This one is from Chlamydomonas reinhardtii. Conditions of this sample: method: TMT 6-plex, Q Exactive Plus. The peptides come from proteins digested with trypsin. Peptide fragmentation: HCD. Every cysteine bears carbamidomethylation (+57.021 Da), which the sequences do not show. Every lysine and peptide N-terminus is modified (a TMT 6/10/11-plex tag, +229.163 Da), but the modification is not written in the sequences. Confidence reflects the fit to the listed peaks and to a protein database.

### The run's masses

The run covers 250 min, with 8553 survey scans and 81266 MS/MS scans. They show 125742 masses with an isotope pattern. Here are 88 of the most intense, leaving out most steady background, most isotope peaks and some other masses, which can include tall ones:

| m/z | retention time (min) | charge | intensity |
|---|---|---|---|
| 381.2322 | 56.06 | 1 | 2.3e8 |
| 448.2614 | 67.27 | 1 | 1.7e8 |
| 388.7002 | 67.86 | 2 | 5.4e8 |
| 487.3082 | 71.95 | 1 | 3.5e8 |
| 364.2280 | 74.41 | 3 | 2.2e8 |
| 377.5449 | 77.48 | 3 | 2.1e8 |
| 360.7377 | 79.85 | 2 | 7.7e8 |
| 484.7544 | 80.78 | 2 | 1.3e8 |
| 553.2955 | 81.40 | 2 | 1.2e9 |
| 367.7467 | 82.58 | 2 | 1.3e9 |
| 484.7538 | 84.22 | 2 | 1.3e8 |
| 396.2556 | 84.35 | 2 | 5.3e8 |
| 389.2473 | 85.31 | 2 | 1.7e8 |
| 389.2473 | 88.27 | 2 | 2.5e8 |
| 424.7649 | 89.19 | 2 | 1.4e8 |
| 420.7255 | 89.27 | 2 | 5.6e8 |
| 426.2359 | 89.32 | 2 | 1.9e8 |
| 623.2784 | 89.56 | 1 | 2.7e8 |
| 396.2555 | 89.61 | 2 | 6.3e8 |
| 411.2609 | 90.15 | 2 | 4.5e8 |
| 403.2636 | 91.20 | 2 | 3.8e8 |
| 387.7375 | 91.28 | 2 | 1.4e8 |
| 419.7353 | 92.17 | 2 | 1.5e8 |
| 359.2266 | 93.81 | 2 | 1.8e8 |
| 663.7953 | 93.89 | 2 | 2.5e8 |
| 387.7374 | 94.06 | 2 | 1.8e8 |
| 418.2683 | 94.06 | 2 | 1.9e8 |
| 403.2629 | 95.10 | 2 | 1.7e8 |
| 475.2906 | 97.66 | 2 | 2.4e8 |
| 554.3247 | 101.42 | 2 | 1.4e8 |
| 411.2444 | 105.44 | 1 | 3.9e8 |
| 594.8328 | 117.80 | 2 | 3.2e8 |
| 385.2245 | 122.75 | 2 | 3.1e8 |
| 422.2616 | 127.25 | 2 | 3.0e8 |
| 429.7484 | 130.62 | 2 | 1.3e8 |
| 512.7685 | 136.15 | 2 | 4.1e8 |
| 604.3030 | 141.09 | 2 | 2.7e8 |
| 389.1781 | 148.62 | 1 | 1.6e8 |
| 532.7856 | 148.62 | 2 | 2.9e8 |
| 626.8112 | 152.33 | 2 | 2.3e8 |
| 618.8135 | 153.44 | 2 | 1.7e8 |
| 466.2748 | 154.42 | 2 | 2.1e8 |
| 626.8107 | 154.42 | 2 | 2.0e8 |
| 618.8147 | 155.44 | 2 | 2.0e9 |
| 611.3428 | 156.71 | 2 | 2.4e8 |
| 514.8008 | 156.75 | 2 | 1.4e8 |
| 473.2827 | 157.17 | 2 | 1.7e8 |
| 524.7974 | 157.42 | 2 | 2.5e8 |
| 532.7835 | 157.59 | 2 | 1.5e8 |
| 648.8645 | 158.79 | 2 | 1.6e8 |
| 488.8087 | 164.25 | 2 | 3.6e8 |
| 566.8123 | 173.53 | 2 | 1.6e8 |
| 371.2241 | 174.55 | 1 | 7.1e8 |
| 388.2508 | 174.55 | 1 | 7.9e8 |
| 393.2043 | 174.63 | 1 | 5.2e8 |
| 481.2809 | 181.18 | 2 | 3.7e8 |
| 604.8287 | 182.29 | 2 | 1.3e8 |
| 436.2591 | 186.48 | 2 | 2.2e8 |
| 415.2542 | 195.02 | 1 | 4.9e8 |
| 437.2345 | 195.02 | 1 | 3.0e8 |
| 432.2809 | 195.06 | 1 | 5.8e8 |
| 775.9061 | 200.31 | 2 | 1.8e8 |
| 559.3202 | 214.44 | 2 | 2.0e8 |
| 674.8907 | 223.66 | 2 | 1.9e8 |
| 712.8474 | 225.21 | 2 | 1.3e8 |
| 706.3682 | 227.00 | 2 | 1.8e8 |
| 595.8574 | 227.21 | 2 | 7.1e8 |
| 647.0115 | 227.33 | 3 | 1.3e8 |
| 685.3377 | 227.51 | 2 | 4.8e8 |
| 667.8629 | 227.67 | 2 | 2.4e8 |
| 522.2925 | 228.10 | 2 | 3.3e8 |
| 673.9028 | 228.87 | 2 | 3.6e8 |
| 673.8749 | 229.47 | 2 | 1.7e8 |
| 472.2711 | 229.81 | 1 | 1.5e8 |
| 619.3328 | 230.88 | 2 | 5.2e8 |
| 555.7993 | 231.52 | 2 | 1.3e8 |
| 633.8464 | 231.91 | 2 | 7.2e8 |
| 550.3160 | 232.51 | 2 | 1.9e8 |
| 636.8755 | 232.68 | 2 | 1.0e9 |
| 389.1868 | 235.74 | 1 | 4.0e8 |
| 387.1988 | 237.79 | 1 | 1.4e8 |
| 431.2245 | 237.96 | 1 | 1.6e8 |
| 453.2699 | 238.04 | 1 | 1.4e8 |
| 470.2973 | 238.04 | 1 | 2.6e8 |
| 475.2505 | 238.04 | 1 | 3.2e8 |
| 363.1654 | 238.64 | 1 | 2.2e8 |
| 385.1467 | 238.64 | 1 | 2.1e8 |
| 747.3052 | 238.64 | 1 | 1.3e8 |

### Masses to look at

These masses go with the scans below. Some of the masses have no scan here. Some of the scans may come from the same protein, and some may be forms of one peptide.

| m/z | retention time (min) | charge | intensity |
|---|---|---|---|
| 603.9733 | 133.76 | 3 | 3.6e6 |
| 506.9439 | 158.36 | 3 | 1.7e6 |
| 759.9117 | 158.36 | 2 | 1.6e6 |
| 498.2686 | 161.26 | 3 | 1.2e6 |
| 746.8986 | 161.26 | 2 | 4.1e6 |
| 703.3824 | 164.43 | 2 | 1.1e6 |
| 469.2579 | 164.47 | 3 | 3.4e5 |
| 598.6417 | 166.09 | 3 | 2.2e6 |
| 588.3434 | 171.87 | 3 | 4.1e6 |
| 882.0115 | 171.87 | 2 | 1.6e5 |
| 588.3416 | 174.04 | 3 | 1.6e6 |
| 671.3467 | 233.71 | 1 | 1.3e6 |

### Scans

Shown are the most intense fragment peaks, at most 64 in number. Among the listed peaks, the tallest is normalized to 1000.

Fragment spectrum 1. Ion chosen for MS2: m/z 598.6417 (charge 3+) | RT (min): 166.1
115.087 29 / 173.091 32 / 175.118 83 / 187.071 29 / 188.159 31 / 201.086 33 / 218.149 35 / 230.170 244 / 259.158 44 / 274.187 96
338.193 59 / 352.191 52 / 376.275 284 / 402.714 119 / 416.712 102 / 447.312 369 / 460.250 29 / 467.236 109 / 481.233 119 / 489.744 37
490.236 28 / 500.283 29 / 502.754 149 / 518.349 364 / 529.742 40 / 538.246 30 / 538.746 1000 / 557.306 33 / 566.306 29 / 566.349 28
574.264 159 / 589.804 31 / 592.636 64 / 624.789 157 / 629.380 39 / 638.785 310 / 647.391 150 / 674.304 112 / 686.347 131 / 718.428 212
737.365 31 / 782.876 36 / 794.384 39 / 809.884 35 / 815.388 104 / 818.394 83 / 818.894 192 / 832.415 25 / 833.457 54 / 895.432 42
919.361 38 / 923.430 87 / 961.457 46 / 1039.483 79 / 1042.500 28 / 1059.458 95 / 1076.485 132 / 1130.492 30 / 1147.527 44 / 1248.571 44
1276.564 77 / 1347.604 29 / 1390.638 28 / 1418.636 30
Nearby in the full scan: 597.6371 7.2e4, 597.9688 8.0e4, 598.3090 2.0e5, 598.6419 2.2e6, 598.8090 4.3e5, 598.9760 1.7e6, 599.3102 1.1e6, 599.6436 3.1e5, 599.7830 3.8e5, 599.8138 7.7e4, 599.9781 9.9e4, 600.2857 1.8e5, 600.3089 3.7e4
Peptide matches:
1. MRGEEEDAEAAK	near certain
Protein: Uncharacterized protein (CHLRE_11g482001v5, A0A2K3D8S7)
Ion assignments: 376.28 [y1], 447.31 [y2], 518.35 [y3], 647.39 [y4], 718.43 [y5], 833.46 [y6], 259.16 [b2^2+], 352.19 [b4^2+], 832.42 [b5], 416.71 [b5^2+], 961.46 [b6], 481.23 [b6^2+], 1076.49 [b7], 538.75 [b7^2+], 1147.53 [b8], 574.26 [b8^2+], 1276.56 [b9], 638.79 [b9^2+], 1347.60 [b10], 674.30 [b10^2+], 1418.64 [b11], 629.38 [y4-18], 500.28 [b2-17], 557.31 [b3-17], 686.35 [b4-17], 815.39 [b5-17], 1059.46 [b7-17], 529.74 [b7-18^2+], 1130.49 [b8-17], 1248.57 [a9], 1390.64 [a11], 592.64 [prec-18^3+], 173.09 [internal AE-28], 187.07 [internal GE], 201.09 [internal AE], 230.17 [whole tag]

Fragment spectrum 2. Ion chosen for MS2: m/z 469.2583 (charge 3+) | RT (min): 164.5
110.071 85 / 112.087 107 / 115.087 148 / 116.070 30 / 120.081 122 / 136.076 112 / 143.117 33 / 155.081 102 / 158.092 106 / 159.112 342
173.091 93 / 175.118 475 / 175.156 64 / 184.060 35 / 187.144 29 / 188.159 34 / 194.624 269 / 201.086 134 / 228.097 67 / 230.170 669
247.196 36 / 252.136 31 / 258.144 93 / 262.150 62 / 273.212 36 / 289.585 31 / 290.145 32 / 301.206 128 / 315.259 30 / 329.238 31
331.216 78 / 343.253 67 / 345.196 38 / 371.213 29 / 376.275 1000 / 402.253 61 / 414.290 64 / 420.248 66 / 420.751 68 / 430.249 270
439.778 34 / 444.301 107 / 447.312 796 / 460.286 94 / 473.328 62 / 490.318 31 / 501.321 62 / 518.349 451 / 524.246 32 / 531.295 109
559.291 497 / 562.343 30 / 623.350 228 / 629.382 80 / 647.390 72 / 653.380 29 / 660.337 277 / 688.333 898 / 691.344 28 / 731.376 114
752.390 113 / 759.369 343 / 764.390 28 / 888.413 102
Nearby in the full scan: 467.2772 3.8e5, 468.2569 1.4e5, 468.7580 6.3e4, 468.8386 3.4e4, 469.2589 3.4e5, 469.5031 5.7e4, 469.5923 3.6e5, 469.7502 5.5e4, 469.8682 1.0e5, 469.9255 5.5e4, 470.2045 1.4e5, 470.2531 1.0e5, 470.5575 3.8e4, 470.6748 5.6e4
Peptide matches:
1. AEEEAEAAK	near certain
Protein: Uncharacterized protein (CHLRE_11g482001v5, A0A2K3D8S7)
Ion assignments: 376.28 [y1], 447.31 [y2], 518.35 [y3], 647.39 [y4], 301.21 [b1], 430.25 [b2], 559.29 [b3], 688.33 [b4], 759.37 [b5], 888.41 [b6], 501.32 [y3-17], 629.38 [y4-18], 273.21 [a1], 402.25 [a2], 531.30 [a3], 660.34 [a4], 731.38 [a5], 173.09 [internal EA-28], 201.09 [internal EA], 230.17 [whole tag]

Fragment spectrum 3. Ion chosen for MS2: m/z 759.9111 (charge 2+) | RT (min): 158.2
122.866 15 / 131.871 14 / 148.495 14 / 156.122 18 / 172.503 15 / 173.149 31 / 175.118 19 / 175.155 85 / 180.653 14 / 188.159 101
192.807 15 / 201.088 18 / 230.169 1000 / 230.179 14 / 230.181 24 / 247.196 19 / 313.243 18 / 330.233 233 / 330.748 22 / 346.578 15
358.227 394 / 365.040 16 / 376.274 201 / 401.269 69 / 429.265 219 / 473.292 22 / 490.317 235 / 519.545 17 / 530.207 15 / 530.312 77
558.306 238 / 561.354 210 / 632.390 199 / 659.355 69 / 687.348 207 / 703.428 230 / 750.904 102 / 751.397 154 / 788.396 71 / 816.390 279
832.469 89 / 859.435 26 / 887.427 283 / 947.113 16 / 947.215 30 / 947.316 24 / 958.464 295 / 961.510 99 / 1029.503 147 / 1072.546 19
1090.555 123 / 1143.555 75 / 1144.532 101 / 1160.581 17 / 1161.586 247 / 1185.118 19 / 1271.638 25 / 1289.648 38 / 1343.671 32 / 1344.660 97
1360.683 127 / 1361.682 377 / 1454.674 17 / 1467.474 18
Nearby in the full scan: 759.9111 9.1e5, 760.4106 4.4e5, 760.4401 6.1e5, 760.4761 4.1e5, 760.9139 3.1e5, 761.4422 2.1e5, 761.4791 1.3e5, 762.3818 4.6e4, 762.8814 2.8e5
Peptide matches:
1. QAEEEAAANK	near certain
Protein: Uncharacterized protein (CHLRE_11g482001v5, A0A2K3D8S7)
Ion assignments: 376.27 [y1], 490.32 [y2], 561.35 [y3], 632.39 [y4], 703.43 [y5], 832.47 [y6], 961.51 [y7], 1090.56 [y8], 1161.59 [y9], 358.23 [b1], 429.27 [b2], 558.31 [b3], 687.35 [b4], 816.39 [b5], 887.43 [b6], 958.46 [b7], 1029.50 [b8], 473.29 [y2-17], 1072.55 [y8-18], 330.23 [a1], 401.27 [a2], 530.31 [a3], 659.36 [a4], 788.40 [a5], 859.44 [a6], 750.90 [prec-18^2+], 751.40 [prec-17^2+], 201.09 [internal AE], 230.17 [whole tag]

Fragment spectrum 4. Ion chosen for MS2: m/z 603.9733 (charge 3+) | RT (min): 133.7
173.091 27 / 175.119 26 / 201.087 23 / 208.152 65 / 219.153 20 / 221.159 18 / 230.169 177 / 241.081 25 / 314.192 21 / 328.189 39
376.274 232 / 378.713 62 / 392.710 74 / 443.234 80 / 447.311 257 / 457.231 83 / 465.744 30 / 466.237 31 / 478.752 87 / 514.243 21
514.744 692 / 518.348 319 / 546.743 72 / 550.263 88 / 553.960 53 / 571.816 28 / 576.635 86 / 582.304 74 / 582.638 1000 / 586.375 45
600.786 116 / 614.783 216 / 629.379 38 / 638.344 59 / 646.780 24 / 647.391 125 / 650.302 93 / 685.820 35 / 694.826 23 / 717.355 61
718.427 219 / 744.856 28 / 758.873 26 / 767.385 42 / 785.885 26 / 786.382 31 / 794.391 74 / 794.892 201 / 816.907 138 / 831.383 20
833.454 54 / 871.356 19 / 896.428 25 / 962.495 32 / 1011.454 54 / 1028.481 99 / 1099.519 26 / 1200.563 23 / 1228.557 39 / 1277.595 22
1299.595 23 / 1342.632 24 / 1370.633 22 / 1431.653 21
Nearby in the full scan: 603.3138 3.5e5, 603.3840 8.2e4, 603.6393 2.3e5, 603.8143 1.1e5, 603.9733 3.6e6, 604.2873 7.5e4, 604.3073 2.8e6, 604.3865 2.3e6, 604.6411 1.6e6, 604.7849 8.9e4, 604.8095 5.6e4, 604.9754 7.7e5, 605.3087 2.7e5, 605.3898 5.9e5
Against scan 1, the neutral mass is about 15.99 Da heavier. Recurring here: that scan's y1, y2, y3, y4, y5 and y6. Shifted by that mass, divided by the ion's charge: that scan's b7^2+ to 546.74, b9^2+ to 646.78.
Peptide matches:
1. M(+15.99)RGEEEDAEAAK	near certain
Protein: Uncharacterized protein (CHLRE_11g482001v5, A0A2K3D8S7)
Ion assignments: 376.27 [y1], 447.31 [y2], 518.35 [y3], 647.39 [y4], 718.43 [y5], 833.45 [y6], 962.50 [y7], 1277.60 [y10], 717.36 [y11^2+], 546.74 [b7^2+], 646.78 [b9^2+], 629.38 [y4-18], 831.38 [b5-17], 1028.48 [b7-64], 1099.52 [b8-64], 1228.56 [b9-64], 1299.60 [b10-64], 1370.63 [b11-64], 582.64 [prec-64^3+], 230.17 [whole tag]

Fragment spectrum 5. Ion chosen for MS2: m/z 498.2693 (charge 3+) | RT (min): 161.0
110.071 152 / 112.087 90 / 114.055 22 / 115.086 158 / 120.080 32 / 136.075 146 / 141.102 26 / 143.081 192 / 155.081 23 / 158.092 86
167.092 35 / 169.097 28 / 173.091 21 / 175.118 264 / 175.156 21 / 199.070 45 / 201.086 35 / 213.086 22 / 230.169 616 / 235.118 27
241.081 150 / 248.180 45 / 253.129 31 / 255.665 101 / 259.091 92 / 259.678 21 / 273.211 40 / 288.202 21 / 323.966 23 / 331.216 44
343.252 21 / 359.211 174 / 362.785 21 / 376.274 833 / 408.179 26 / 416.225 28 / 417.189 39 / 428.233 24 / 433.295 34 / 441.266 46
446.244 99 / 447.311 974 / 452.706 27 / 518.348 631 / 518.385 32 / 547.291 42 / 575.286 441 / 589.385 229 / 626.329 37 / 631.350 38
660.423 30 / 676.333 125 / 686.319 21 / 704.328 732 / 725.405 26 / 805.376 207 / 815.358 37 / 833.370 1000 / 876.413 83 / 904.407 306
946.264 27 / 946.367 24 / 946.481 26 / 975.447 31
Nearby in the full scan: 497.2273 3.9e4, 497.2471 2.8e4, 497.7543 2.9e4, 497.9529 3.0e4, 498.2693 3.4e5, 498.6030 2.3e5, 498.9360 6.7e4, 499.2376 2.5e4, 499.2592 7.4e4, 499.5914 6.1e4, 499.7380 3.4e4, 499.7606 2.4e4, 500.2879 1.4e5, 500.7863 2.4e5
Peptide matches:
1. ESEEEAAAAK	near certain
Protein: Uncharacterized protein (CHLRE_11g482001v5, A0A2K3D8S7)
Ion assignments: 376.27 [y1], 447.31 [y2], 518.35 [y3], 259.68 [y3^2+], 589.39 [y4], 660.42 [y5], 359.21 [b1], 446.24 [b2], 575.29 [b3], 704.33 [b4], 833.37 [b5], 904.41 [b6], 975.45 [b7], 428.23 [b2-18], 686.32 [b4-18], 815.36 [b5-18], 331.22 [a1], 547.29 [a3], 676.33 [a4], 805.38 [a5], 876.41 [a6], 115.09 [internal AA-28], 143.08 [internal AA], 173.09 [internal EA-28], 201.09 [internal EA], 241.08 [internal EE-18], 259.09 [internal EE], 230.17 [whole tag]

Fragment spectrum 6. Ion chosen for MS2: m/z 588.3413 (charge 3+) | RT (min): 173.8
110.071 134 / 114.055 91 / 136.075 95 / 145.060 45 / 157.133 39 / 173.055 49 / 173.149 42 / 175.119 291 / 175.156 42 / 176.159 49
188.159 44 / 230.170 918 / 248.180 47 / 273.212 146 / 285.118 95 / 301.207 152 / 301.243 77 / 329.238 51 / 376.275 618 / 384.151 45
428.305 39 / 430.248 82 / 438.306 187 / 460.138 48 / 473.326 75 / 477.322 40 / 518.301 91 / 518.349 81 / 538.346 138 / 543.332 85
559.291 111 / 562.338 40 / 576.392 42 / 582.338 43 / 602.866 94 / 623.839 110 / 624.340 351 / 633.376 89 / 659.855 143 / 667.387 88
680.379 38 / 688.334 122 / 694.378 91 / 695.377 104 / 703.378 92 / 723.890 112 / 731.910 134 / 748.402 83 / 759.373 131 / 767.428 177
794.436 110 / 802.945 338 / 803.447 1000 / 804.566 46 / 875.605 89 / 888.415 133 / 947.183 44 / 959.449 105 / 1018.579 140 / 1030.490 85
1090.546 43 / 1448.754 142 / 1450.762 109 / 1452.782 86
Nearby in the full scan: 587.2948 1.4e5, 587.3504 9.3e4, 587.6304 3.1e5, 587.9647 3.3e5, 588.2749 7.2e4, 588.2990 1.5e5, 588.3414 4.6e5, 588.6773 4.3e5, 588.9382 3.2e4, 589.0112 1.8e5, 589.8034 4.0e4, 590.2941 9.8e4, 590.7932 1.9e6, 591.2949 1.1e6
Against scan 2, the neutral mass is about 357.25 Da heavier. The peaks in common include that scan's b1, b2, b3, b4, b5, b6 and y1. Moved by the same mass: that scan's y2 to 804.57 (y3 here), y3 to 875.61 (y4 here).
Peptide matches:
1. AEEEAEAAKK	near certain
Protein: Uncharacterized protein (CHLRE_11g482001v5, A0A2K3D8S7)
Ion assignments: 376.28 [y1], 804.57 [y3], 875.61 [y4], 438.31 [y4^2+], 538.35 [y6^2+], 602.87 [y7^2+], 667.39 [y8^2+], 731.91 [y9^2+], 301.21 [b1], 430.25 [b2], 559.29 [b3], 688.33 [b4], 759.37 [b5], 888.42 [b6], 959.45 [b7], 1030.49 [b8], 694.38 [b9^2+], 273.21 [a1], 582.34 [prec-18^3+], 230.17 [whole tag]

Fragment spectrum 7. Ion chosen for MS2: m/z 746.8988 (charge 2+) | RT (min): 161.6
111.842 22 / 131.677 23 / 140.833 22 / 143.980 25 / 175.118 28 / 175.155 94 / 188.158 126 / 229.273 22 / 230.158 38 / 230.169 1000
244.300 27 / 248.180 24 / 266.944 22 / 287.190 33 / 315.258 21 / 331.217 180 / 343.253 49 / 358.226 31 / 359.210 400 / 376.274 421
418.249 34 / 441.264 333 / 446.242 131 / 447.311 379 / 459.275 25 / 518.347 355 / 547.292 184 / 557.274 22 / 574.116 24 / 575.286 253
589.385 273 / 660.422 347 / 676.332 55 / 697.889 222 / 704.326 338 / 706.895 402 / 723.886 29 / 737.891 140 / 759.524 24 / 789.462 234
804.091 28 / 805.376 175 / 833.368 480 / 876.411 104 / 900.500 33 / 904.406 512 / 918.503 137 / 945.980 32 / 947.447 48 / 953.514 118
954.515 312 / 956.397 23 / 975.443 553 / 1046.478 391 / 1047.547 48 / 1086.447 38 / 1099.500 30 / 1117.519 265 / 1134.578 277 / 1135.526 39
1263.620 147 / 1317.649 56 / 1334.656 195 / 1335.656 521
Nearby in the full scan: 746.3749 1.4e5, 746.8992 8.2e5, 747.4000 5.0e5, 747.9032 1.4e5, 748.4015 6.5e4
The same neutral mass as scan 5, in a different charge state. The peaks in common include that scan's b5, b6, b7, y1, y2, y3, y4 and y5.
Peptide matches:
1. ESEEEAAAAK	near certain
Protein: Uncharacterized protein (CHLRE_11g482001v5, A0A2K3D8S7)
Ion assignments: 376.27 [y1], 447.31 [y2], 518.35 [y3], 589.39 [y4], 660.42 [y5], 789.46 [y6], 918.50 [y7], 1047.55 [y8], 1134.58 [y9], 359.21 [b1], 446.24 [b2], 575.29 [b3], 704.33 [b4], 833.37 [b5], 904.41 [b6], 975.44 [b7], 1046.48 [b8], 1117.52 [b9], 900.50 [y7-18], 557.27 [b3-18], 1099.50 [b9-18], 331.22 [a1], 418.25 [a2], 547.29 [a3], 676.33 [a4], 805.38 [a5], 876.41 [a6], 947.45 [a7], 737.89 [prec-18^2+], 230.17 [whole tag]

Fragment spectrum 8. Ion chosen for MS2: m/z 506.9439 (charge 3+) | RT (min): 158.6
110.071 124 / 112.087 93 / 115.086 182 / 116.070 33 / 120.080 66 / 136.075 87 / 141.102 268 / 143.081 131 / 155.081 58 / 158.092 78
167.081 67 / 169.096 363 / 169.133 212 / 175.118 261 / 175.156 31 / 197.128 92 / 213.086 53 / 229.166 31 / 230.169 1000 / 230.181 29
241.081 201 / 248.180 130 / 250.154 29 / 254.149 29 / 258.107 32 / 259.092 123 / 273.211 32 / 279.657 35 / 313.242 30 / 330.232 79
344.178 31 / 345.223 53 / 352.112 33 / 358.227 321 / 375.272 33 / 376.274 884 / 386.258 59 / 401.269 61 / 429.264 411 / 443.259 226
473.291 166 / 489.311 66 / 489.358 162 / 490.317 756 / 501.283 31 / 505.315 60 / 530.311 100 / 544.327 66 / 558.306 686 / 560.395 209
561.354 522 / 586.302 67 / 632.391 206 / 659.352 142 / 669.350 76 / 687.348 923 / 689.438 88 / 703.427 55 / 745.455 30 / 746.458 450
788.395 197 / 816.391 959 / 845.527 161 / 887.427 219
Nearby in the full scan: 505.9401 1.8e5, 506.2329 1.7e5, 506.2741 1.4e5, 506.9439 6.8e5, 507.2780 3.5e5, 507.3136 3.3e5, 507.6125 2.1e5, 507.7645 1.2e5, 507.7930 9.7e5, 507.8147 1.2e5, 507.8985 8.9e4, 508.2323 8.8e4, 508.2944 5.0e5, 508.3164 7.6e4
The same neutral mass as scan 3, at another charge and at about the same time. The peaks in common include scan 3's b4, b5, b6, y1, y2, y3, y4 and y5.
Peptide matches:
1. QAEEEAAANK	near certain
Protein: Uncharacterized protein (CHLRE_11g482001v5, A0A2K3D8S7)
Ion assignments: 376.27 [y1], 490.32 [y2], 561.35 [y3], 632.39 [y4], 703.43 [y5], 358.23 [b1], 429.26 [b2], 558.31 [b3], 687.35 [b4], 816.39 [b5], 887.43 [b6], 473.29 [y2-17], 544.33 [y3-17], 330.23 [a1], 401.27 [a2], 530.31 [a3], 659.35 [a4], 788.40 [a5], 115.09 [internal AA-28], 143.08 [internal AA], 241.08 [internal EE-18], 259.09 [internal EE], 230.17 [whole tag]

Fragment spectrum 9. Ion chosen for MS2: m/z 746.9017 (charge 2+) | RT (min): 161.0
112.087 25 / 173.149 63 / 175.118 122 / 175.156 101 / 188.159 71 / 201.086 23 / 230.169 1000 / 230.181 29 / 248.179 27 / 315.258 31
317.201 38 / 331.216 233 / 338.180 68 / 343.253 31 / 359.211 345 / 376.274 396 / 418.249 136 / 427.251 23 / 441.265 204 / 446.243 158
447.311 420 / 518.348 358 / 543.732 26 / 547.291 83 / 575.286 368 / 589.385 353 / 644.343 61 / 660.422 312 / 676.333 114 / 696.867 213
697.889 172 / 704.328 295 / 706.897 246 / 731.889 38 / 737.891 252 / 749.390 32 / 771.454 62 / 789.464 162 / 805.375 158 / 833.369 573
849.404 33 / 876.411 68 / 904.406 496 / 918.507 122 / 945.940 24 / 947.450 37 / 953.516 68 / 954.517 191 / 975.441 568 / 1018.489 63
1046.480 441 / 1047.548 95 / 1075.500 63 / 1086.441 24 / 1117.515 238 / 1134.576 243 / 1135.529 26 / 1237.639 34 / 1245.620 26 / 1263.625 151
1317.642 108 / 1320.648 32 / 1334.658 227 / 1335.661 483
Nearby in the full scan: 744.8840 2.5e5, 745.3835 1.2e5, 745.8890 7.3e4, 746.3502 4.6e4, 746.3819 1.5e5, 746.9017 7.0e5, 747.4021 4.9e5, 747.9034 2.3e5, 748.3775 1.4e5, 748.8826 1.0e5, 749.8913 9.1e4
The same neutral mass as scan 5, at another charge and at about the same time. Shared peaks include that scan's b5, b6, b7, y1, y2, y3, y4 and y5.
Peptide matches:
1. ESEEEAAAAK	near certain
Protein: Uncharacterized protein (CHLRE_11g482001v5, A0A2K3D8S7)
Ion assignments: 376.27 [y1], 447.31 [y2], 518.35 [y3], 589.39 [y4], 660.42 [y5], 789.46 [y6], 918.51 [y7], 1047.55 [y8], 1134.58 [y9], 359.21 [b1], 446.24 [b2], 575.29 [b3], 704.33 [b4], 833.37 [b5], 904.41 [b6], 975.44 [b7], 1046.48 [b8], 1117.52 [b9], 771.45 [y6-18], 331.22 [a1], 418.25 [a2], 547.29 [a3], 676.33 [a4], 805.38 [a5], 876.41 [a6], 947.45 [a7], 1018.49 [a8], 737.89 [prec-18^2+], 201.09 [internal EA], 230.17 [whole tag]

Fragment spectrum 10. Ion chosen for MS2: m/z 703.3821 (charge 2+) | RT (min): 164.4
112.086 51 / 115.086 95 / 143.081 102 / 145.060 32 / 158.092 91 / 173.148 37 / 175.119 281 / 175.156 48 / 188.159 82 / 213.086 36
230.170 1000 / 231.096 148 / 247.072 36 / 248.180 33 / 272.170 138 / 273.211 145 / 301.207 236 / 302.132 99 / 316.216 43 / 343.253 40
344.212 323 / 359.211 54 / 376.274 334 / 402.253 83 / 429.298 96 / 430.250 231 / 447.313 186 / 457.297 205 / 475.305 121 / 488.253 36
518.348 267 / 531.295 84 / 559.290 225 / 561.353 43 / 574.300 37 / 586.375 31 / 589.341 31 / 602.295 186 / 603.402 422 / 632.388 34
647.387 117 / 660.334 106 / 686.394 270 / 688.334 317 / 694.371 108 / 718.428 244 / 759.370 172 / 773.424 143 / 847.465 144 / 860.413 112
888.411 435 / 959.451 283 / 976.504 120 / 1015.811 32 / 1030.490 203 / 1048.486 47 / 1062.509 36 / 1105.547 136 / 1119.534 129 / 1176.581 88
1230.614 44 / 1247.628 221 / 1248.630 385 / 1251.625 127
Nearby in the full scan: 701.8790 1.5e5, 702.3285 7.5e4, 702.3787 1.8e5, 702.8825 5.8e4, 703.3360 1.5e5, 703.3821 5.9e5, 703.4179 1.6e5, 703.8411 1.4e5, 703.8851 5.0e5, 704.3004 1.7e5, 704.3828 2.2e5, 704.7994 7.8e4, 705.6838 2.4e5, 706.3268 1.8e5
Same neutral mass as scan 2, in a different charge state and at about the same time. Shared peaks include that scan's b3, b4, b5, b6, y1, y2, y3 and y4.
Peptide matches:
1. AEEEAEAAK	near certain
Protein: Uncharacterized protein (CHLRE_11g482001v5, A0A2K3D8S7)
Ion assignments: 376.27 [y1], 447.31 [y2], 518.35 [y3], 647.39 [y4], 718.43 [y5], 847.47 [y6], 976.50 [y7], 1105.55 [y8], 301.21 [b1], 430.25 [b2], 559.29 [b3], 688.33 [b4], 759.37 [b5], 888.41 [b6], 959.45 [b7], 1030.49 [b8], 429.30 [y2-18], 273.21 [a1], 402.25 [a2], 531.30 [a3], 660.33 [a4], 860.41 [a6], 694.37 [prec-18^2+], 115.09 [internal AA-28], 143.08 [internal AA], 230.17 [whole tag]

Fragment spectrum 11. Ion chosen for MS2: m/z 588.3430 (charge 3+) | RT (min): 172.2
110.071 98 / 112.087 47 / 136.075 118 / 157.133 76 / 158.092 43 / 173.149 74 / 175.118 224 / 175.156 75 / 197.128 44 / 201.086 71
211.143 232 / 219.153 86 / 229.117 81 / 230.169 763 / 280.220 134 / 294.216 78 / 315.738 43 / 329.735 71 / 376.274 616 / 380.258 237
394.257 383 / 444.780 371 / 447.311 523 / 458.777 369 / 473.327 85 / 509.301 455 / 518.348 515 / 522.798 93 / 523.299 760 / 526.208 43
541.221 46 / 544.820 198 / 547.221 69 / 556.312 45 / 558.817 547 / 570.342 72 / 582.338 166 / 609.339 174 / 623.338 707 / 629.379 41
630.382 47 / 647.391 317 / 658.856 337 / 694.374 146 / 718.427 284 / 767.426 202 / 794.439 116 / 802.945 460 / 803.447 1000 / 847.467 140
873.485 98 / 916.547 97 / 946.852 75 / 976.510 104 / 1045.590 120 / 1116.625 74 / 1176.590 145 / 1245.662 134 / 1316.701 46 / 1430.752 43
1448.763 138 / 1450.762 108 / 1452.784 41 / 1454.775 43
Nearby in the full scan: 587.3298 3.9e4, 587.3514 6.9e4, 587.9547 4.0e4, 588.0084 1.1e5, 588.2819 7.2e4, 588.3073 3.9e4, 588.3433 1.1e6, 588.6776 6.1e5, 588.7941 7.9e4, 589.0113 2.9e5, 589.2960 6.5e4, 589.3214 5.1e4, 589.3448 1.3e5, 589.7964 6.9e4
Relative to scan 2, the neutral mass is about 357.25 Da heavier. Shared peaks include scan 2's y1, y2, y3 and y4. Shifted by that mass: scan 2's b3 to 916.55 (b4 here), b4 to 1045.59 (b5 here), b5 to 1116.63 (b6 here), b6 to 1245.66 (b7 here).
Peptide matches:
1. KAEEEAEAAK	near certain
Protein: Uncharacterized protein (CHLRE_11g482001v5, A0A2K3D8S7)
Ion assignments: 376.27 [y1], 447.31 [y2], 518.35 [y3], 647.39 [y4], 718.43 [y5], 847.47 [y6], 976.51 [y7], 1176.59 [y9], 294.22 [b1^2+], 329.74 [b2^2+], 394.26 [b3^2+], 916.55 [b4], 458.78 [b4^2+], 1045.59 [b5], 523.30 [b5^2+], 1116.63 [b6], 558.82 [b6^2+], 1245.66 [b7], 623.34 [b7^2+], 1316.70 [b8], 658.86 [b8^2+], 694.37 [b9^2+], 629.38 [y4-18], 582.34 [prec-18^3+], 201.09 [internal AE], 230.17 [whole tag]

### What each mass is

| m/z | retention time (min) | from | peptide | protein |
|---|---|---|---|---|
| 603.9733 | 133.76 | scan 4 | M(+15.99)RGEEEDAEAAK | Uncharacterized protein (A0A2K3D8S7) |
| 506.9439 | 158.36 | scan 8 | QAEEEAAANK | Uncharacterized protein (A0A2K3D8S7) |
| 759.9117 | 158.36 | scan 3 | QAEEEAAANK | Uncharacterized protein (A0A2K3D8S7) |
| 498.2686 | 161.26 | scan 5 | ESEEEAAAAK | Uncharacterized protein (A0A2K3D8S7) |
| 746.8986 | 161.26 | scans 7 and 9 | ESEEEAAAAK | Uncharacterized protein (A0A2K3D8S7) |
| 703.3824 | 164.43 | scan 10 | AEEEAEAAK | Uncharacterized protein (A0A2K3D8S7) |
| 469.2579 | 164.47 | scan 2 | AEEEAEAAK | Uncharacterized protein (A0A2K3D8S7) |
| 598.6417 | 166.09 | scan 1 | MRGEEEDAEAAK | Uncharacterized protein (A0A2K3D8S7) |
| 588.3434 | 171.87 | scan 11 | KAEEEAEAAK | Uncharacterized protein (A0A2K3D8S7) |
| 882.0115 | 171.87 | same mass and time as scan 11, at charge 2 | KAEEEAEAAK | Uncharacterized protein (A0A2K3D8S7) |
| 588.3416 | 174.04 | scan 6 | AEEEAEAAKK | Uncharacterized protein (A0A2K3D8S7) |
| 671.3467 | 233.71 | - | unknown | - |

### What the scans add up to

- Scans 1, 2, 3, 4, 5, 6, 7, 8, 9, 10 and 11: 6 peptides of Uncharacterized protein (CHLRE_11g482001v5, A0A2K3D8S7). These scans cover residues 88-108 and 124-145 of its 1101 residues.